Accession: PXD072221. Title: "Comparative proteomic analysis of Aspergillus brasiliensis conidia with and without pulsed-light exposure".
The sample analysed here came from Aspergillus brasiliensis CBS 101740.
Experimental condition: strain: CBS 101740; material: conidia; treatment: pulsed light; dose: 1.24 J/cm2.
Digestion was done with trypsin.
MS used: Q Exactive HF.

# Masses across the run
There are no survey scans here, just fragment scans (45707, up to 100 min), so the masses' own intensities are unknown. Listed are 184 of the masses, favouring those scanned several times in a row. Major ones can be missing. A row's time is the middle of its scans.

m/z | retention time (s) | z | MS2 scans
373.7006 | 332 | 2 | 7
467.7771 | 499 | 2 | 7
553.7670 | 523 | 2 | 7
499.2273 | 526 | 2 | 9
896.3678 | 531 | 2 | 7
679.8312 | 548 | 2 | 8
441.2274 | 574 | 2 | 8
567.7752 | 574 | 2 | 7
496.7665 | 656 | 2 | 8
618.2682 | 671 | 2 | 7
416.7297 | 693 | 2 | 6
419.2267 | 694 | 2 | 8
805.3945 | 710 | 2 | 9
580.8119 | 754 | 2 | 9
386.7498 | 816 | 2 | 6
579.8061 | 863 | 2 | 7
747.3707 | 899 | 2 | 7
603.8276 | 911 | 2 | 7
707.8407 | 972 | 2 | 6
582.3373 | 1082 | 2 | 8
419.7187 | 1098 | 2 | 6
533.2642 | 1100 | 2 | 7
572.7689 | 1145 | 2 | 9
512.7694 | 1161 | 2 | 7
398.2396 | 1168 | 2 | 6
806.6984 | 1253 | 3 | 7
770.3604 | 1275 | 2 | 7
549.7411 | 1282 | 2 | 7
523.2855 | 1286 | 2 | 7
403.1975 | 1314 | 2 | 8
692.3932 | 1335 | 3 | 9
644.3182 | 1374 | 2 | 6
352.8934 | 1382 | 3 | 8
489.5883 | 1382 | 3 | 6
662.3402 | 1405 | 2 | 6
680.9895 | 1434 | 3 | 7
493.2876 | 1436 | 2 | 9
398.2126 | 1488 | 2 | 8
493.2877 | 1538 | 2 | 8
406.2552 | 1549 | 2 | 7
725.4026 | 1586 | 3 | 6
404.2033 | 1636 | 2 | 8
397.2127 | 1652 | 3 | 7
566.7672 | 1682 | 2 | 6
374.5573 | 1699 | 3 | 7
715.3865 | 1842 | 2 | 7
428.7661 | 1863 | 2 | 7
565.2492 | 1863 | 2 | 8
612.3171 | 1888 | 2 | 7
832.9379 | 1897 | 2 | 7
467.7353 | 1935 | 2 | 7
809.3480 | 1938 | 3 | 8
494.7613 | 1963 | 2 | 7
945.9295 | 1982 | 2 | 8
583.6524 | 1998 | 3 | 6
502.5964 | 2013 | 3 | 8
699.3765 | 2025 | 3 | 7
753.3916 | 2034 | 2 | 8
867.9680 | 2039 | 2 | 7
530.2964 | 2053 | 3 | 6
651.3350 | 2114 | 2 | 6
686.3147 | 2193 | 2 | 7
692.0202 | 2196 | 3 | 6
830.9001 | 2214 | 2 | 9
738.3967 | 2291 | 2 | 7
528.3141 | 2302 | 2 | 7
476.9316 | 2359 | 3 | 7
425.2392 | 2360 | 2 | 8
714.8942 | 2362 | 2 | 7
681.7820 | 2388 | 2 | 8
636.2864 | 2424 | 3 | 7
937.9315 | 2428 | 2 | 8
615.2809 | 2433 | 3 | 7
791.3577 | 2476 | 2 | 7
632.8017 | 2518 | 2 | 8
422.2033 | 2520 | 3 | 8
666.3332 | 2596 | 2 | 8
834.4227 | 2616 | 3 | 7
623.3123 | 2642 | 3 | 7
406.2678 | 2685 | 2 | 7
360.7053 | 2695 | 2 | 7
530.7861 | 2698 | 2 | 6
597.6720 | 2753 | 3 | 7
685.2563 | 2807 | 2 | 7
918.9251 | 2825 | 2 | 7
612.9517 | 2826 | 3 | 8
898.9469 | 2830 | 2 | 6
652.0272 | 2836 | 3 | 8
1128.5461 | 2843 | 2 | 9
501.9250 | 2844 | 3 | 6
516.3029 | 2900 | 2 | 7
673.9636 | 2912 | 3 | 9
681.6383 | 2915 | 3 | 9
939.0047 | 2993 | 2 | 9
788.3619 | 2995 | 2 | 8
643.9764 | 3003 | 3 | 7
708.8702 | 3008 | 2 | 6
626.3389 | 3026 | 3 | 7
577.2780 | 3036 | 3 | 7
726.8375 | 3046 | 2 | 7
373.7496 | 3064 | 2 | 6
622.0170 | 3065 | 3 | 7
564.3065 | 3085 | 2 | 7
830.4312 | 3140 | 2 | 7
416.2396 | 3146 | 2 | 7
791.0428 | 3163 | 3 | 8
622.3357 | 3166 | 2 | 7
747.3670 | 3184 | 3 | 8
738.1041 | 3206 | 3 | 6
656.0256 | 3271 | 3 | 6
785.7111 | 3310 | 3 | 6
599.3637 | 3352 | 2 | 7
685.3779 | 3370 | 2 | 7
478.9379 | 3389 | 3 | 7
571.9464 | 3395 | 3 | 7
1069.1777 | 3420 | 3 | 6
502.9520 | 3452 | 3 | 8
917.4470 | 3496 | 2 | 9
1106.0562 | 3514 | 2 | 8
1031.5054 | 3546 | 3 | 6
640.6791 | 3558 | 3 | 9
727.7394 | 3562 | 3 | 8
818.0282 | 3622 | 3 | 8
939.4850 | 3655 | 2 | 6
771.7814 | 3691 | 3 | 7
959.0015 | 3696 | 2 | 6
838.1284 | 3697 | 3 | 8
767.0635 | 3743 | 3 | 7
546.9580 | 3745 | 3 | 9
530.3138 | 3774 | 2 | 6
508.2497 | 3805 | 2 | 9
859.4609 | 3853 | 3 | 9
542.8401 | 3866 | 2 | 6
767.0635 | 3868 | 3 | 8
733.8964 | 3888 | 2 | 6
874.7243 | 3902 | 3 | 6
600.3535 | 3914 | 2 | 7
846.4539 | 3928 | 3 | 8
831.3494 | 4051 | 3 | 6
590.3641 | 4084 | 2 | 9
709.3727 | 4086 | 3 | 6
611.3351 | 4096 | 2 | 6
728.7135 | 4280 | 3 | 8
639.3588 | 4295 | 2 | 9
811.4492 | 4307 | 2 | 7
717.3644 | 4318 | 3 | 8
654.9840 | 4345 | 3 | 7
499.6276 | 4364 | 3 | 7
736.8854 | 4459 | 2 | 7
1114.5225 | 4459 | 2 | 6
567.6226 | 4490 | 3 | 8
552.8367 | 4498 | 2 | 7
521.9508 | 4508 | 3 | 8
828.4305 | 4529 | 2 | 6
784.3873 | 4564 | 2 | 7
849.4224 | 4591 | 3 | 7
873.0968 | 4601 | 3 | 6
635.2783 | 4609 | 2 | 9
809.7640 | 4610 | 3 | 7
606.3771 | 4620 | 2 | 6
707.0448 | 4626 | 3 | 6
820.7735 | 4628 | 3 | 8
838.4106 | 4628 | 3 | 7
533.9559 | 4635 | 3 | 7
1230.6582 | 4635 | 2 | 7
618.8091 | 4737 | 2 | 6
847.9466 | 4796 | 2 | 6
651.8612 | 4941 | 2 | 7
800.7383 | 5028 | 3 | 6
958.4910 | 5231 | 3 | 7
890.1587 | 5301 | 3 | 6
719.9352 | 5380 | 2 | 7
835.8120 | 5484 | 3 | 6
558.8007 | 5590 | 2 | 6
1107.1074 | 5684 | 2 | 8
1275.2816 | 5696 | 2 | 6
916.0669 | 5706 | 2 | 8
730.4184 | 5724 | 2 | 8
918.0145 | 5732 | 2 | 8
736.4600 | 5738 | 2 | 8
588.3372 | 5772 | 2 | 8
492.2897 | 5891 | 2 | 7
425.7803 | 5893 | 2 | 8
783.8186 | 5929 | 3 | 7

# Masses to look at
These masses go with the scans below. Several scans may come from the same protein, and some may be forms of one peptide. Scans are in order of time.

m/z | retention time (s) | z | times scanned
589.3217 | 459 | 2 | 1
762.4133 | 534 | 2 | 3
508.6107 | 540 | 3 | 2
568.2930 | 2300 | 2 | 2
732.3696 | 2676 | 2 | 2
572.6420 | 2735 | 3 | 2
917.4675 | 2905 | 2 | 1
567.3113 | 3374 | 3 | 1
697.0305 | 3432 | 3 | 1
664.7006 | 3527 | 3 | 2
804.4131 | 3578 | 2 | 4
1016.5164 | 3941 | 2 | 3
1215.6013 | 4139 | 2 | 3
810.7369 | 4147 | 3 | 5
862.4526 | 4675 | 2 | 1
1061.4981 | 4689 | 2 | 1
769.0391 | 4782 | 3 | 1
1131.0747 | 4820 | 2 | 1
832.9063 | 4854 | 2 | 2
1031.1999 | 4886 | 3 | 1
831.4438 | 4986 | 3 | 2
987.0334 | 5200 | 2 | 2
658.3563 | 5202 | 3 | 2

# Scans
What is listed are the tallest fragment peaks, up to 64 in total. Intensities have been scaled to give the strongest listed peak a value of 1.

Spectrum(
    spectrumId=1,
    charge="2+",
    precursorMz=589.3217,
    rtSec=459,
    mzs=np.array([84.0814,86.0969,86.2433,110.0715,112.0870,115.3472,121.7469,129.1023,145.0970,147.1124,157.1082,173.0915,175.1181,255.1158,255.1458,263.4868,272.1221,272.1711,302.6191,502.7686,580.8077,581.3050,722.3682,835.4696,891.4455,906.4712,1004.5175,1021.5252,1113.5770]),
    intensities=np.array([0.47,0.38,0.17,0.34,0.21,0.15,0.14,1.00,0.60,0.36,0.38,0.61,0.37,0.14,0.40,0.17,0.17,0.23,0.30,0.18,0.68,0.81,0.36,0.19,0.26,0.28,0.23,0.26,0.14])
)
Peptide call: RWLHQANPR, probability 0.99
Peak labels: imm(L/I) = 86.0969 | imm(H) = 110.0715 | imm(R-NH3) = 112.0870 | y1-H2O = 157.1082 | y1 = 175.1181 | y2-NH3 = 255.1458 | y2 = 272.1711 | precursor-NH3++ = 580.8077 | precursor-NH3++ isotope = 581.3050 | y6 = 722.3682 | y7 = 835.4696 | b7 = 906.4712 | y8-NH3 = 1004.5175 | y8 = 1021.5252

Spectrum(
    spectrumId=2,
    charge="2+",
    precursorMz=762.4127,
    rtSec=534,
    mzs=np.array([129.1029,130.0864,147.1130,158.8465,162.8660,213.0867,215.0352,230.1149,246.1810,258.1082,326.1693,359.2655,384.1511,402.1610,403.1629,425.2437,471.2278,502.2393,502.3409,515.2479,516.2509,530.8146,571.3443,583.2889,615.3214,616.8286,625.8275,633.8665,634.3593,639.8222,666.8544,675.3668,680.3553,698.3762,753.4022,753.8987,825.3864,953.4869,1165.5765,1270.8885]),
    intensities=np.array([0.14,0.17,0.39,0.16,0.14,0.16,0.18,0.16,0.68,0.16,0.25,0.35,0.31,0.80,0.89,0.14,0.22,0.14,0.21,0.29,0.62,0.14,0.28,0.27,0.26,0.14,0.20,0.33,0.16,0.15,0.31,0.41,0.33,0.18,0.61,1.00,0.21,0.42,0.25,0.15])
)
Peptide call: QEARPNEKPDLVK, probability 0.99
Peak labels: y1-H2O = 129.1029 | y1-NH3 = 130.0864 | y1 = 147.1130 | internal PD = 213.0867 | a2 = 230.1149 | y2 = 246.1810 | b2 = 258.1082 | internal PDL = 326.1693 | y3 = 359.2655 | y5 = 571.3443 | b10++ = 583.2889 | y11++ = 633.8665 | b11++ = 639.8222 | b12-H2O++ = 680.3553 | y12++ = 698.3762 | precursor-H2O++ = 753.4022 | precursor-NH3++ = 753.8987 | b7 = 825.3864 | b8 = 953.4869 | b10 = 1165.5765

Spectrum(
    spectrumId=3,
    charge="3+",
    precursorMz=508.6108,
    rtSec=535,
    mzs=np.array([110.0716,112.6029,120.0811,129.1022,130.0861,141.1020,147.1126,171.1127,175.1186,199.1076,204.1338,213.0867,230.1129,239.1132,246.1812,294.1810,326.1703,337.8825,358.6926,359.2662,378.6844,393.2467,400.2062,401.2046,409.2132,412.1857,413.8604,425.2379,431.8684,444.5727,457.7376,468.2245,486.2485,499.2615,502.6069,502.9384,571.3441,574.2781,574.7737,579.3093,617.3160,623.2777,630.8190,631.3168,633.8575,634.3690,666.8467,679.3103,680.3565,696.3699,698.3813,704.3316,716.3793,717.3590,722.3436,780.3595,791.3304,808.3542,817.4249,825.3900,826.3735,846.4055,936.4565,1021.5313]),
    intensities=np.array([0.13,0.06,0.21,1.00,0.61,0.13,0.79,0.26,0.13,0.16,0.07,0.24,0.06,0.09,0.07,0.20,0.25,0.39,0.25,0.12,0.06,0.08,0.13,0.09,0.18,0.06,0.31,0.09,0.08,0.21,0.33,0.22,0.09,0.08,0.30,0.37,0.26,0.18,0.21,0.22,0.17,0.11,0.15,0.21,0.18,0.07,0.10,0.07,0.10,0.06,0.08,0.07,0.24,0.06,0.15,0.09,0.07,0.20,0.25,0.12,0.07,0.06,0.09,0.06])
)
Same neutral mass as scan 2, at another charge and at about the same time. The peaks in common include scan 2's b7, y1, y2, y3, y5, y11++ and y12++.
Peptide call: QEARPNEKPDLVK, probability 0.99
Peak labels: y1-H2O = 129.1022 | y1-NH3 = 130.0861 | y1 = 147.1126 | a2 = 230.1129 | y2 = 246.1812 | internal PDL = 326.1703 | y3 = 359.2662 | internal PDLV = 425.2379 | b4-NH3 = 468.2245 | precursor-H2O+++ = 502.6069 | precursor-NH3+++ = 502.9384 | y5 = 571.3441 | b10-H2O++ = 574.2781 | b10-NH3++ = 574.7737 | b11-H2O++ = 630.8190 | b11-NH3++ = 631.3168 | y11++ = 633.8575 | b6-NH3 = 679.3103 | b12-H2O++ = 680.3565 | y12++ = 698.3813 | b7-NH3 = 808.3542 | b7 = 825.3900 | b8-NH3 = 936.4565

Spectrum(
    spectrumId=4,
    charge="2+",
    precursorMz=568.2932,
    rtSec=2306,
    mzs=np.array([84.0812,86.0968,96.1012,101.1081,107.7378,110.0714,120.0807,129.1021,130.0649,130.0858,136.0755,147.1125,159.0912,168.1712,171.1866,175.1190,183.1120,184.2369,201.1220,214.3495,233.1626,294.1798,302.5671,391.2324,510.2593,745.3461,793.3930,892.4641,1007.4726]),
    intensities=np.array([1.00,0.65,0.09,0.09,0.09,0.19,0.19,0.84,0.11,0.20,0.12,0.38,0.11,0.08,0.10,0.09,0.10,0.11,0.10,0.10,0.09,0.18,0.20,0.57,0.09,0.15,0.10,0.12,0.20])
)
Peptide call: KDVESWPFK, probability 0.99
Peak labels: imm(K-NH3) = 84.0812 | a1 = 101.1081 | imm(F) = 120.0807 | y1-H2O = 129.1021 | y1-NH3 = 130.0858 | y1 = 147.1125 | imm(W) = 159.0912 | y2 = 294.1798 | y3 = 391.2324 | b6 = 745.3461 | y6 = 793.3930 | y7 = 892.4641 | y8 = 1007.4726

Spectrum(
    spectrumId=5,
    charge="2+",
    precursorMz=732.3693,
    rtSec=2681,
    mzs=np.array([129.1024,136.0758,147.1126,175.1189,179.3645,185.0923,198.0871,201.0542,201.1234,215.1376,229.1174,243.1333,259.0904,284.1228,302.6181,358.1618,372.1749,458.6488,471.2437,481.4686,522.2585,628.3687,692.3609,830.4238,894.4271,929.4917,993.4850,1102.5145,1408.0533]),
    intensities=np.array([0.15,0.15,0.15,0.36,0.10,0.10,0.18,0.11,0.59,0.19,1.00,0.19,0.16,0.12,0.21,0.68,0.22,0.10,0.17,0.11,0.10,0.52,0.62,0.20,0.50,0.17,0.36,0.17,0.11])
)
Peptide call: VEEIVSDPTM(ox)SLK, probability 0.99
Peak labels: y1-H2O = 129.1024 | y1 = 147.1126 | a2 = 201.1234 | internal EI-CO = 215.1376 | b2 = 229.1174 | internal EI = 243.1333 | internal EE = 259.0904 | b3 = 358.1618 | internal EEI = 372.1749 | b4 = 471.2437 | y6-CH4SO = 628.3687 | y6 = 692.3609 | y8-CH4SO = 830.4238 | y8 = 894.4271 | y9-CH4SO = 929.4917 | y9 = 993.4850

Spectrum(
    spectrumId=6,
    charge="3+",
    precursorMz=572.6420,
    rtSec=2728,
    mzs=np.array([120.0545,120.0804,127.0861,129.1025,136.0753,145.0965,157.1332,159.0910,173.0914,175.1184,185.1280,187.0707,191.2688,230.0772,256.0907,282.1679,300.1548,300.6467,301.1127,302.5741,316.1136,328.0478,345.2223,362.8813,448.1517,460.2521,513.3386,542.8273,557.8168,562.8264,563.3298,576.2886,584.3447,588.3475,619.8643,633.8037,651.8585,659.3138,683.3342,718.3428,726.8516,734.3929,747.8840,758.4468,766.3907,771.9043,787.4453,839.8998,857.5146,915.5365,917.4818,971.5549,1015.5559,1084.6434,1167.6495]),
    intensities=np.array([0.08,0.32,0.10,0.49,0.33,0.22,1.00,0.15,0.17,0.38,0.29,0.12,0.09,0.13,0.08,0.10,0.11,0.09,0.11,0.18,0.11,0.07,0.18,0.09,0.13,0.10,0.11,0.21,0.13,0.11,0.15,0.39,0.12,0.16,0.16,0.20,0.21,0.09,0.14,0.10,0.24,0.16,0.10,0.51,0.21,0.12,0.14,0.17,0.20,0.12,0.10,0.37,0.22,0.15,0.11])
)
Peptide call: ALDNAM(ox)LNVGLKDVAR, probability 0.99
Peak labels: a2 = 157.1332 | y1 = 175.1184 | b2 = 185.1280 | b3 = 300.1548 | internal DNA = 301.1127 | y3 = 345.2223 | internal DNAM(ox) = 448.1517 | y4 = 460.2521 | y10++ = 542.8273 | y5 = 588.3475 | y12-CH4SO++ = 619.8643 | y12++ = 651.8585 | y14-CH4SO++ = 734.3929 | y7 = 758.4468 | y14++ = 766.3907 | y8 = 857.5146 | y9 = 971.5549 | y10 = 1084.6434

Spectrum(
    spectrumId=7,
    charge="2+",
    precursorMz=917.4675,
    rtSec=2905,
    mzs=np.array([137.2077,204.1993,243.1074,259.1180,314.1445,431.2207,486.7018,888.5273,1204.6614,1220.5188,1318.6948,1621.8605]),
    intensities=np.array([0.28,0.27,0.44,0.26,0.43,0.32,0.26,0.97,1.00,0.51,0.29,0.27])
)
Peptide call: NQAAMNPTNTIFDIKR, probability 0.90
Peak labels: b2 = 243.1074 | b3 = 314.1445 | y10 = 1204.6614 | y11 = 1318.6948

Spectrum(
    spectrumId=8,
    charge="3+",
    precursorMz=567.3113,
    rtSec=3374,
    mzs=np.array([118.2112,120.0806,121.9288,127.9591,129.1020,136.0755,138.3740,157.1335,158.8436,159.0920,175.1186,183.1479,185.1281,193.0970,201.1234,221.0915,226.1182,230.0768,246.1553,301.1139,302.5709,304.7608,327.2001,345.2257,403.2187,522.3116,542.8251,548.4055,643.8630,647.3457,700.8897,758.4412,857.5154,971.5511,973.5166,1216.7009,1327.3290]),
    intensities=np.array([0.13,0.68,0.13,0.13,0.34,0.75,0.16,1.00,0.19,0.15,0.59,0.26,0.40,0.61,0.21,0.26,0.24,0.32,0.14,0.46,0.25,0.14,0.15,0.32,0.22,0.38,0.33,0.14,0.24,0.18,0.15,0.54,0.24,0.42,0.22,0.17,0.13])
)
Against scan 6, the neutral mass is about 15.99 Da lighter. Shared peaks include that scan's b2, y1, y3, y7, y8, y9 and y10++. Shifted by that mass, divided by the ion's charge: scan 6's y12++ to 643.8630.
Peptide call: ALDNAMLNVGLKDVAR, probability 0.99
Peak labels: a2 = 157.1335 | y1 = 175.1186 | b2 = 185.1281 | y2 = 246.1553 | internal DNA = 301.1139 | internal LNV = 327.2001 | y3 = 345.2257 | y10++ = 542.8251 | y12++ = 643.8630 | y13++ = 700.8897 | y7 = 758.4412 | y8 = 857.5154 | y9 = 971.5511

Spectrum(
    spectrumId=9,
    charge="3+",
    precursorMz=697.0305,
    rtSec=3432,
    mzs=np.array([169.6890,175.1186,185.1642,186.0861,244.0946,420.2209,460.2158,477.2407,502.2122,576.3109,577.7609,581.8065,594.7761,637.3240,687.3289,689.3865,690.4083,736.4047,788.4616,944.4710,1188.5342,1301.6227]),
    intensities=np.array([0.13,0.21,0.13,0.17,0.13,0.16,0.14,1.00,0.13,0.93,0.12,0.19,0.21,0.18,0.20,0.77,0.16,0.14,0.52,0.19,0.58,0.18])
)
Peptide call: DSGLEKSQVDEIVLVGGSTR, probability 0.90
Peak labels: y1 = 175.1186 | y4 = 420.2209 | y5-NH3 = 460.2158 | y5 = 477.2407 | b5 = 502.2122 | y6 = 576.3109 | b11++ = 594.7761 | y7 = 689.3865 | y8 = 788.4616 | b9 = 944.4710 | b11 = 1188.5342 | b12 = 1301.6227

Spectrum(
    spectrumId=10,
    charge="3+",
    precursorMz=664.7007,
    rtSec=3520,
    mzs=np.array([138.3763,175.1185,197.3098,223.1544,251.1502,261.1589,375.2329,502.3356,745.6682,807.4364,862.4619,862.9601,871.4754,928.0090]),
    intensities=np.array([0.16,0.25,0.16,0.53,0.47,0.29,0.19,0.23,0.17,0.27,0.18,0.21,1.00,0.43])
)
Peptide call: HLQLAIRGDEELDTLIR, probability 0.90
Peak labels: y1 = 175.1185 | a2 = 223.1544 | b2 = 251.1502 | y4 = 502.3356 | y14++ = 807.4364 | y15-H2O++ = 862.4619 | y15-NH3++ = 862.9601 | y15++ = 871.4754 | y16++ = 928.0090

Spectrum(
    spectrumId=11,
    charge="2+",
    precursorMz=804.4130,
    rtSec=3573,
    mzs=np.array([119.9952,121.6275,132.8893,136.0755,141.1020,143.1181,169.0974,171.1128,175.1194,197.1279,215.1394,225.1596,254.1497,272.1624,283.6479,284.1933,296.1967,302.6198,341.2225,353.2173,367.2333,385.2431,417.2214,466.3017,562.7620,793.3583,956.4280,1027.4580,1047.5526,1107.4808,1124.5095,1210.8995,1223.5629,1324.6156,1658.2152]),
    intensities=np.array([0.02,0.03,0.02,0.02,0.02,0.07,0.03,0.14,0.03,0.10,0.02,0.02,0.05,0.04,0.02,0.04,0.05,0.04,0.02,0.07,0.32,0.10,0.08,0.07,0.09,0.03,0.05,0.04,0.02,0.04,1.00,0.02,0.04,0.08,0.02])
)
Peptide call: AVITVPAYFNDNQR, probability 0.99
Peak labels: imm(Y) = 136.0755 | internal PA-CO = 141.1020 | a2 = 143.1181 | internal PA = 169.0974 | b2 = 171.1128 | y1 = 175.1194 | internal VP = 197.1279 | internal IT = 215.1394 | b3 = 284.1933 | b4-H2O = 367.2333 | b4 = 385.2431 | y3 = 417.2214 | b5-H2O = 466.3017 | y9++ = 562.7620 | y6 = 793.3583 | y7 = 956.4280 | y8 = 1027.4580 | y9-NH3 = 1107.4808 | y9 = 1124.5095 | y10 = 1223.5629 | y11 = 1324.6156

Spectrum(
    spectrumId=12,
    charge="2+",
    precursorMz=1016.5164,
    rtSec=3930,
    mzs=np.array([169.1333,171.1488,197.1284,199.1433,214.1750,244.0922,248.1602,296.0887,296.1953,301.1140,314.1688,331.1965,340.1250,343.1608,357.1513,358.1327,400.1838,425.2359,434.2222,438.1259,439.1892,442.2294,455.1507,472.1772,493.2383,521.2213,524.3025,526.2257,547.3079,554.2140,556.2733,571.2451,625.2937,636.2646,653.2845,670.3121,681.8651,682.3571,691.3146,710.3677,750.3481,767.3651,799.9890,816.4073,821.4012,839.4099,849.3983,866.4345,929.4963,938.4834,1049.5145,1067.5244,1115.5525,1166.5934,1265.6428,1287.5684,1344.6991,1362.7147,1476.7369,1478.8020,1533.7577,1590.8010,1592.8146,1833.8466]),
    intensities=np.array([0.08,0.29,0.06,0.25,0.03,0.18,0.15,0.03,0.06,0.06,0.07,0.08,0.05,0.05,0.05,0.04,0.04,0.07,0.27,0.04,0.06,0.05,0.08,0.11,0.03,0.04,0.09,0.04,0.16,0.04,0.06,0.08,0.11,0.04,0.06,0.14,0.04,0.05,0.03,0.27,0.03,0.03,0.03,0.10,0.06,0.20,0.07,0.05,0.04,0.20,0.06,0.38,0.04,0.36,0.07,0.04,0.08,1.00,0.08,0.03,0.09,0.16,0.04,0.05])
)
Peptide call: VVDQGGNPVVEVEYLGETK, probability 0.99
Peak labels: internal PV-CO = 169.1333 | a2 = 171.1488 | internal PV = 197.1284 | b2 = 199.1433 | internal DQ = 244.0922 | y2 = 248.1602 | internal PVV = 296.1953 | internal DQG = 301.1140 | b3 = 314.1688 | internal VDQ = 343.1608 | internal QGGN = 357.1513 | internal DQGG = 358.1327 | internal VDQG = 400.1838 | internal PVVE = 425.2359 | y4 = 434.2222 | b4 = 442.2294 | internal EVEY = 521.2213 | internal PVVEV = 524.3025 | y5 = 547.3079 | b6 = 556.2733 | b7-NH3 = 653.2845 | b7 = 670.3121 | y12++ = 681.8651 | y6 = 710.3677 | b8-NH3 = 750.3481 | b8 = 767.3651 | y7-H2O = 821.4012 | y7 = 839.4099 | b9-NH3 = 849.3983 | b9 = 866.4345 | y8 = 938.4834 | y9-H2O = 1049.5145 | y9 = 1067.5244 | y10 = 1166.5934 | y11 = 1265.6428 | y12-H2O = 1344.6991 | y12 = 1362.7147 | y13 = 1476.7369 | y14 = 1533.7577 | y15 = 1590.8010

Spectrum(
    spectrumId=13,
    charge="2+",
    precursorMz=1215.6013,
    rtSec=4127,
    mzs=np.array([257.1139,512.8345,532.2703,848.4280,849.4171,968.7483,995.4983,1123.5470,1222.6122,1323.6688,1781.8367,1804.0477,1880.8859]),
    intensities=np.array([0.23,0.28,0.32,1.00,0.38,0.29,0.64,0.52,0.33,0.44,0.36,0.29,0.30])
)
Peptide call: TFTTVVDNQTTVQFPVYQGER, probability 0.90
Peak labels: b5-H2O = 532.2703 | y7 = 848.4280 | y8 = 995.4983 | y9 = 1123.5470 | y10 = 1222.6122 | y11 = 1323.6688 | y15 = 1781.8367 | y16 = 1880.8859

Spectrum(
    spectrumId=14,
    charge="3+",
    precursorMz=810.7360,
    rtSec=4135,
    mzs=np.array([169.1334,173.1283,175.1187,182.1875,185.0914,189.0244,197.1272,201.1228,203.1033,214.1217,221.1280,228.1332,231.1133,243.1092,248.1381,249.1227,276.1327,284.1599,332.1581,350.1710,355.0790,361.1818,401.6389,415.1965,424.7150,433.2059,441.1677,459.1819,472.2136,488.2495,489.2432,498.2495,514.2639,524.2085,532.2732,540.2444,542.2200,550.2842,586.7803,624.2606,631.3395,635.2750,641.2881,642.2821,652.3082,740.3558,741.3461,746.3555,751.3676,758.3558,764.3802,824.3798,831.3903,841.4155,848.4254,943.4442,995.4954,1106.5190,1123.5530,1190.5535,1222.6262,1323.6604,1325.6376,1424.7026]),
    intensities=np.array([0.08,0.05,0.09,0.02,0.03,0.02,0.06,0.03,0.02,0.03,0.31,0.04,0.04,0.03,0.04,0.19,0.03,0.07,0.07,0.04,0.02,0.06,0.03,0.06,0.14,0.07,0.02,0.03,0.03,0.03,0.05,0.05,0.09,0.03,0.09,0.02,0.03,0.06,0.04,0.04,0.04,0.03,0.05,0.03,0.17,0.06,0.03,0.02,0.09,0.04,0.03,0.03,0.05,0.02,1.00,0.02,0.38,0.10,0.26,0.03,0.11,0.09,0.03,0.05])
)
Same neutral mass as scan 13, at another charge and at about the same time. Shared peaks include that scan's y7, y8, y9, y10 and y11.
Peptide call: TFTTVVDNQTTVQFPVYQGER, probability 0.99
Peak labels: internal PV-CO = 169.1334 | internal TV-CO = 173.1283 | y1 = 175.1187 | internal TT-H2O = 185.0914 | internal PV = 197.1272 | internal TV = 201.1228 | internal TT = 203.1033 | a2 = 221.1280 | internal VQ = 228.1332 | b2-H2O = 231.1133 | internal NQ = 243.1092 | internal QF-CO = 248.1381 | b2 = 249.1227 | internal QF = 276.1327 | b3-H2O = 332.1581 | b3 = 350.1710 | y3 = 361.1818 | y7++ = 424.7150 | b4-H2O = 433.2059 | internal DNQT = 459.1819 | y4-NH3 = 472.2136 | internal PVYQ = 488.2495 | y4 = 489.2432 | y8++ = 498.2495 | b5-H2O = 532.2732 | b5 = 550.2842 | b6-H2O = 631.3395 | y5-NH3 = 635.2750 | y5 = 652.3082 | y6 = 751.3676 | b7 = 764.3802 | y7-NH3 = 831.3903 | y7 = 848.4254 | y8 = 995.4954 | y9-NH3 = 1106.5190 | y9 = 1123.5530 | b11-H2O = 1190.5535 | y10 = 1222.6262 | y11 = 1323.6604 | y12 = 1424.7026

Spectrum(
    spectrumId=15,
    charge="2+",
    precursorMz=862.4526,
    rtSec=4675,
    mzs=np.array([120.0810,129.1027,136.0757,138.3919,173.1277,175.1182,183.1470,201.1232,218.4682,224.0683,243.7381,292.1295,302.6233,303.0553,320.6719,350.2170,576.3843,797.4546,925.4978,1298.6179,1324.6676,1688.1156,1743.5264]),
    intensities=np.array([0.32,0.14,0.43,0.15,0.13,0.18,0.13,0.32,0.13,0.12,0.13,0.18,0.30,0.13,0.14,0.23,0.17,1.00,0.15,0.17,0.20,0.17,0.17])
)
Peptide call: none found

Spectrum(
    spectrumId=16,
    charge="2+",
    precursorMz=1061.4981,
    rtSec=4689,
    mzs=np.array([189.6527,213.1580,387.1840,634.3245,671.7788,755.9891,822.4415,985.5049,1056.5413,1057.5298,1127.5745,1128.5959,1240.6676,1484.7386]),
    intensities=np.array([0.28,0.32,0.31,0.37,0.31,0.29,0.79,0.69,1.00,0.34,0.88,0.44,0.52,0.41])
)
Peptide call: SLYNC(cam)DELAAYSGTALAFR, probability 0.90
Peak labels: y8 = 822.4415 | y9 = 985.5049 | y10 = 1056.5413 | y11 = 1127.5745 | y12 = 1240.6676 | y14 = 1484.7386

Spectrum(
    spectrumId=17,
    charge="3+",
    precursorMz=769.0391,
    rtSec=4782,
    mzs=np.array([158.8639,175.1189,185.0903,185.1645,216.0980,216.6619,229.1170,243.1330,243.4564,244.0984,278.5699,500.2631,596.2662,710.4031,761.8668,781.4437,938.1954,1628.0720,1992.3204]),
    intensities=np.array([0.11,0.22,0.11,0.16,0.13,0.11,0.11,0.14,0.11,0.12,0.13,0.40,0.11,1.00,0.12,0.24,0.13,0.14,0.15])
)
Peptide call: TNC(cam)ADNTSLGEFTLAPIPPMR, probability 0.90
Peak labels: y1 = 175.1189 | b2 = 216.0980 | y4 = 500.2631 | y6 = 710.4031 | y7 = 781.4437

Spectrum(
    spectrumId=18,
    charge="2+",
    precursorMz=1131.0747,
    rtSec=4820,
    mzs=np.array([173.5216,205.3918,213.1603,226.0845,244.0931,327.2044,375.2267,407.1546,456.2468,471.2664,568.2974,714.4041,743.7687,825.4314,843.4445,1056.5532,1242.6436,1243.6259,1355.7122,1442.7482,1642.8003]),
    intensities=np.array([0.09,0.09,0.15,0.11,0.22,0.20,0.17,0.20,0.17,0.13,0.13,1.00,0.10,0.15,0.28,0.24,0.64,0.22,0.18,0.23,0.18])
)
Peptide call: VINEYAESIWNVEPLEVEK, probability 0.99
Peak labels: b2 = 213.1603 | internal NE-H2O = 226.0845 | internal NE = 244.0931 | b3 = 327.2044 | y3 = 375.2267 | internal NEY = 407.1546 | b4 = 456.2468 | internal PLEVE = 568.2974 | y6 = 714.4041 | y7-H2O = 825.4314 | y7 = 843.4445 | y9 = 1056.5532 | y10 = 1242.6436 | y11 = 1355.7122 | y12 = 1442.7482 | y14 = 1642.8003

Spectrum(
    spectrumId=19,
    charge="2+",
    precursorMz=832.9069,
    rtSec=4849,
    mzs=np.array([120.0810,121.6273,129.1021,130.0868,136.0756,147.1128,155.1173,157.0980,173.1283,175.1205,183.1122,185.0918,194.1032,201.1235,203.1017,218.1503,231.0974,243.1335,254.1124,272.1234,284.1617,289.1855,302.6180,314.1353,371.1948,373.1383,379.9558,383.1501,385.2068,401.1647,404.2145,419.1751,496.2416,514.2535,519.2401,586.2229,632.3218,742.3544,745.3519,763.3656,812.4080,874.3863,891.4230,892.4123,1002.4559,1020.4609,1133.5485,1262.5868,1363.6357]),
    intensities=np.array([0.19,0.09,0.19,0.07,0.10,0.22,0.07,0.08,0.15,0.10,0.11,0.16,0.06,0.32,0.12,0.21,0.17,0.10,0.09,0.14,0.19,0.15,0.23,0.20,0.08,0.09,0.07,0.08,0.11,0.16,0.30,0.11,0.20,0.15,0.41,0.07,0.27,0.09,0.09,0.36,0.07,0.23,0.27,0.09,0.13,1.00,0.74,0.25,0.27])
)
Peptide call: LSTTEIEQMIDDAAK, probability 0.99
Peak labels: y1-H2O = 129.1021 | y1-NH3 = 130.0868 | y1 = 147.1128 | a2 = 173.1283 | b2-H2O = 183.1122 | internal TT-H2O = 185.0918 | b2 = 201.1235 | internal TT = 203.1017 | y2 = 218.1503 | internal TE = 231.0974 | internal EI = 243.1335 | b3-H2O = 284.1617 | y3 = 289.1855 | internal IEQ = 371.1948 | b4-H2O = 385.2068 | y4 = 404.2145 | internal STTE = 419.1751 | b5-H2O = 514.2535 | y5 = 519.2401 | y6 = 632.3218 | y7-H2O = 745.3519 | y7 = 763.3656 | y8-NH3 = 874.3863 | y8 = 891.4230 | y9-H2O = 1002.4559 | y9 = 1020.4609 | y10 = 1133.5485 | y11 = 1262.5868 | y12 = 1363.6357

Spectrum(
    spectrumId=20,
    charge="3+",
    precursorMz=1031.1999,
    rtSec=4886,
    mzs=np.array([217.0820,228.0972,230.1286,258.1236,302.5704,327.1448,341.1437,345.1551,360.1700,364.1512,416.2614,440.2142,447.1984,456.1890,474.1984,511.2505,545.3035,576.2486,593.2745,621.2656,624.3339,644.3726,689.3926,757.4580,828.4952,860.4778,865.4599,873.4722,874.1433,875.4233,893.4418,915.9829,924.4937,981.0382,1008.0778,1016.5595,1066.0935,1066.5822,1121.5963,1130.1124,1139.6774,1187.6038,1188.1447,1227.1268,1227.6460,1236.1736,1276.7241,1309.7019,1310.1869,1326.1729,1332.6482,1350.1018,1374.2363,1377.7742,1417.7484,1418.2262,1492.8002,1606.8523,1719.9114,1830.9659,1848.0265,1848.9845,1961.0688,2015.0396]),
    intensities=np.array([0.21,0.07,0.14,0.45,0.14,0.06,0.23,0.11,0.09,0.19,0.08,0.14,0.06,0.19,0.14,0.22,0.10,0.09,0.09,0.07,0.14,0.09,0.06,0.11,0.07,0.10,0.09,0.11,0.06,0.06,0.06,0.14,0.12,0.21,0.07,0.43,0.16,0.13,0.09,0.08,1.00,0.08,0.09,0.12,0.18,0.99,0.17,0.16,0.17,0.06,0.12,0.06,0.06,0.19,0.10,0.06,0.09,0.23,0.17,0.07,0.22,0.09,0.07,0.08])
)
Peptide call: AWSEFPDQVAIQLNDTHPTLAIVELQR, probability 0.99
Peak labels: internal SE = 217.0820 | a2 = 230.1286 | b2 = 258.1236 | b3-H2O = 327.1448 | internal PDQ = 341.1437 | b3 = 345.1551 | internal SEF = 364.1512 | y3 = 416.2614 | internal PDQV = 440.2142 | b4-H2O = 456.1890 | b4 = 474.1984 | internal PDQVA = 511.2505 | y4 = 545.3035 | a5 = 593.2745 | b5 = 621.2656 | internal PDQVAI = 624.3339 | y5 = 644.3726 | y12++ = 689.3926 | y6 = 757.4580 | y7 = 828.4952 | y15++ = 860.4778 | y16-NH3++ = 915.9829 | y16++ = 924.4937 | y17++ = 981.0382 | y18++ = 1016.5595 | y19++ = 1066.0935 | y20-NH3++ = 1121.5963 | y20++ = 1130.1124 | y10 = 1139.6774 | y22-NH3++ = 1227.6460 | y22++ = 1236.1736 | y11 = 1276.7241 | y23++ = 1309.7019 | y24++ = 1374.2363 | y12 = 1377.7742 | y25++ = 1417.7484 | y13 = 1492.8002 | y14 = 1606.8523 | y15 = 1719.9114 | y16-NH3 = 1830.9659 | y16 = 1848.0265 | y17 = 1961.0688

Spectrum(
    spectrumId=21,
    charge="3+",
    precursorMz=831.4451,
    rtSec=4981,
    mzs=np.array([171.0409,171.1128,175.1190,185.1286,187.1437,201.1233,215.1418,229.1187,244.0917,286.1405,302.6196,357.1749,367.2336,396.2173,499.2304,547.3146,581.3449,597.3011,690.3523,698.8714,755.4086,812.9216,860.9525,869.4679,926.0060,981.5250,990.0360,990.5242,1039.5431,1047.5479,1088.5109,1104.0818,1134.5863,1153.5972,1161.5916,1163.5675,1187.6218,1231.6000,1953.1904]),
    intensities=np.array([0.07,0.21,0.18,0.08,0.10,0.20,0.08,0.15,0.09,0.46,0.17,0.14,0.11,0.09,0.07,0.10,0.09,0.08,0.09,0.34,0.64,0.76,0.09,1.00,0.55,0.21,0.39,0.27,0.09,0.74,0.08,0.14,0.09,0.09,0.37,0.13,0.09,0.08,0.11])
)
Peptide call: GIDLDQLLDLSSEQLRDVVHAR, probability 0.99
Peak labels: b2 = 171.1128 | y1 = 175.1190 | internal LS = 201.1233 | internal ID = 229.1187 | internal DQ = 244.0917 | b3 = 286.1405 | internal LDQ = 357.1749 | y9++ = 547.3146 | y5 = 581.3449 | y12-NH3++ = 690.3523 | y12++ = 698.8714 | y13++ = 755.4086 | y14++ = 812.9216 | y15-NH3++ = 860.9525 | y15++ = 869.4679 | y16++ = 926.0060 | y17-NH3++ = 981.5250 | y17++ = 990.0360 | y18++ = 1047.5479 | y19++ = 1104.0818 | y20++ = 1161.5916

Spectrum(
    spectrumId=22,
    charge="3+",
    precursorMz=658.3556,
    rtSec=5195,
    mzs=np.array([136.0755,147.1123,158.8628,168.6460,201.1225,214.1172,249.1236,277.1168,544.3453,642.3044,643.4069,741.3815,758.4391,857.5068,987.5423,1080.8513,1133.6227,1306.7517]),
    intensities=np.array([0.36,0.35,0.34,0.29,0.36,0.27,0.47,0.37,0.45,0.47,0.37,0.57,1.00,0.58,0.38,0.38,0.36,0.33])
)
Peptide call: AGEAALEVVFEVDVNGILK, probability 0.90
Peak labels: y1 = 147.1123 | internal VN = 214.1172 | internal FE-CO = 249.1236 | internal FE = 277.1168 | y5 = 544.3453 | b7 = 642.3044 | y6 = 643.4069 | b8 = 741.3815 | y7 = 758.4391 | y8 = 857.5068 | y10 = 1133.6227

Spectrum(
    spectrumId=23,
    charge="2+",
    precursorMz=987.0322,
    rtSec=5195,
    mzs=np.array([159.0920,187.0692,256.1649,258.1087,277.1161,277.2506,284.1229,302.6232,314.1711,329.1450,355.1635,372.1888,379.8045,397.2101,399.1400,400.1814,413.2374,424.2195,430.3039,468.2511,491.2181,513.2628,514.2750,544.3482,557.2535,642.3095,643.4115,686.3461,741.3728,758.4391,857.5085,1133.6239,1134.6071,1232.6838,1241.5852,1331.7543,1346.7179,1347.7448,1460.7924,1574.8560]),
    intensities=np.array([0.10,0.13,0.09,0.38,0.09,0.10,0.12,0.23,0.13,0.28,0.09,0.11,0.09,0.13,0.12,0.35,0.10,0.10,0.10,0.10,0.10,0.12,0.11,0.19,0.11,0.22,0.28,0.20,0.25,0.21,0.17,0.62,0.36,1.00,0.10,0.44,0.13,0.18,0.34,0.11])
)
The same neutral mass as scan 22, in a different charge state and at about the same time. Recurring here: scan 22's b7, b8, y5, y6, y7, y8 and y10.
Peptide call: AGEAALEVVFEVDVNGILK, probability 0.99
Peak labels: internal GE = 187.0692 | internal AAL = 256.1649 | b3 = 258.1087 | internal FE = 277.1161 | internal ALE = 314.1711 | b4 = 329.1450 | a5 = 372.1888 | b5 = 400.1814 | internal ALEV = 413.2374 | y4 = 430.3039 | b6 = 513.2628 | y5 = 544.3482 | b7 = 642.3095 | y6 = 643.4115 | b8 = 741.3728 | y7 = 758.4391 | y8 = 857.5085 | y10 = 1133.6239 | y11 = 1232.6838 | y12 = 1331.7543 | y13 = 1460.7924

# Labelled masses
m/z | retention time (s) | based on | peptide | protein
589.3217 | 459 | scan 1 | RWLHQANPR | Alpha-1,4 glucan phosphorylase (A0A1L9UPZ3)
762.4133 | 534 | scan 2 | QEARPNEKPDLVK | 40S ribosomal protein S15 (A0A1L9UJL8)
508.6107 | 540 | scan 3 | QEARPNEKPDLVK | 40S ribosomal protein S15 (A0A1L9UJL8)
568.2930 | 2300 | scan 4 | KDVESWPFK | Endoplasmic reticulum chaperone BIP (A0A1L9UIM5)
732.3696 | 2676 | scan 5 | VEEIVSDPTM(ox)SLK | Endoplasmic reticulum chaperone BIP (A0A1L9UIM5)
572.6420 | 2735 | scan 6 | ALDNAM(ox)LNVGLKDVAR | Alpha-1,4 glucan phosphorylase (A0A1L9UPZ3)
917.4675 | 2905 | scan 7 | NQAAMNPTNTIFDIKR | Endoplasmic reticulum chaperone BIP (A0A1L9UIM5)
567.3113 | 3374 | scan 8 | ALDNAMLNVGLKDVAR | Alpha-1,4 glucan phosphorylase (A0A1L9UPZ3)
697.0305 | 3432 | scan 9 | DSGLEKSQVDEIVLVGGSTR | Endoplasmic reticulum chaperone BIP (A0A1L9UIM5)
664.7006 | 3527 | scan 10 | HLQLAIRGDEELDTLIR | Histone H2A (A0A1L9UKE9)
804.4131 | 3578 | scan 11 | AVITVPAYFNDNQR | Endoplasmic reticulum chaperone BIP (A0A1L9UIM5)
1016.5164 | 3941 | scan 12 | VVDQGGNPVVEVEYLGETK | Endoplasmic reticulum chaperone BIP (A0A1L9UIM5)
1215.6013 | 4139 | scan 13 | TFTTVVDNQTTVQFPVYQGER | Endoplasmic reticulum chaperone BIP (A0A1L9UIM5)
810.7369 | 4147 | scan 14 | TFTTVVDNQTTVQFPVYQGER | Endoplasmic reticulum chaperone BIP (A0A1L9UIM5)
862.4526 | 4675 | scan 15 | no label | -
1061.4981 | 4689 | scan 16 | SLYNC(cam)DELAAYSGTALAFR | Alpha-1,4 glucan phosphorylase (A0A1L9UPZ3)
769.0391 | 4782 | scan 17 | TNC(cam)ADNTSLGEFTLAPIPPMR | Endoplasmic reticulum chaperone BIP (A0A1L9UIM5)
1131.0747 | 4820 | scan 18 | VINEYAESIWNVEPLEVEK | Alpha-1,4 glucan phosphorylase (A0A1L9UPZ3)
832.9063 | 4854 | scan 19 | LSTTEIEQMIDDAAK | Endoplasmic reticulum chaperone BIP (A0A1L9UIM5)
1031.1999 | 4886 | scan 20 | AWSEFPDQVAIQLNDTHPTLAIVELQR | Alpha-1,4 glucan phosphorylase (A0A1L9UPZ3)
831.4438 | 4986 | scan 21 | GIDLDQLLDLSSEQLRDVVHAR | 40S ribosomal protein S15 (A0A1L9UJL8)
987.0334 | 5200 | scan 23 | AGEAALEVVFEVDVNGILK | Endoplasmic reticulum chaperone BIP (A0A1L9UIM5)
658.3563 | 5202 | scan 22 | AGEAALEVVFEVDVNGILK | Endoplasmic reticulum chaperone BIP (A0A1L9UIM5)

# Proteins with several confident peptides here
- Scans 1, 6, 8, 16, 18 and 20: 5 peptides of Alpha-1,4 glucan phosphorylase (ASPBRDRAFT_671154, A0A1L9UPZ3). These scans cover residues 90-108, 142-157, 370-396, 536-544 and 863-881 of its 881 residues.
- Scans 2, 3 and 21: 2 peptides of 40S ribosomal protein S15 (ASPBRDRAFT_55120, A0A1L9UJL8). These scans cover residues 27-48 and 73-85 of its 153 residues.
- Scans 4, 5, 7, 9, 11, 12, 13, 14, 17, 19, 22 and 23: 10 peptides of Endoplasmic reticulum chaperone BIP (ASPBRDRAFT_42852, A0A1L9UIM5). These scans cover residues 60-75, 88-115, 145-158, 327-346, 432-492, 515-529 and 554-566 of its 614 residues.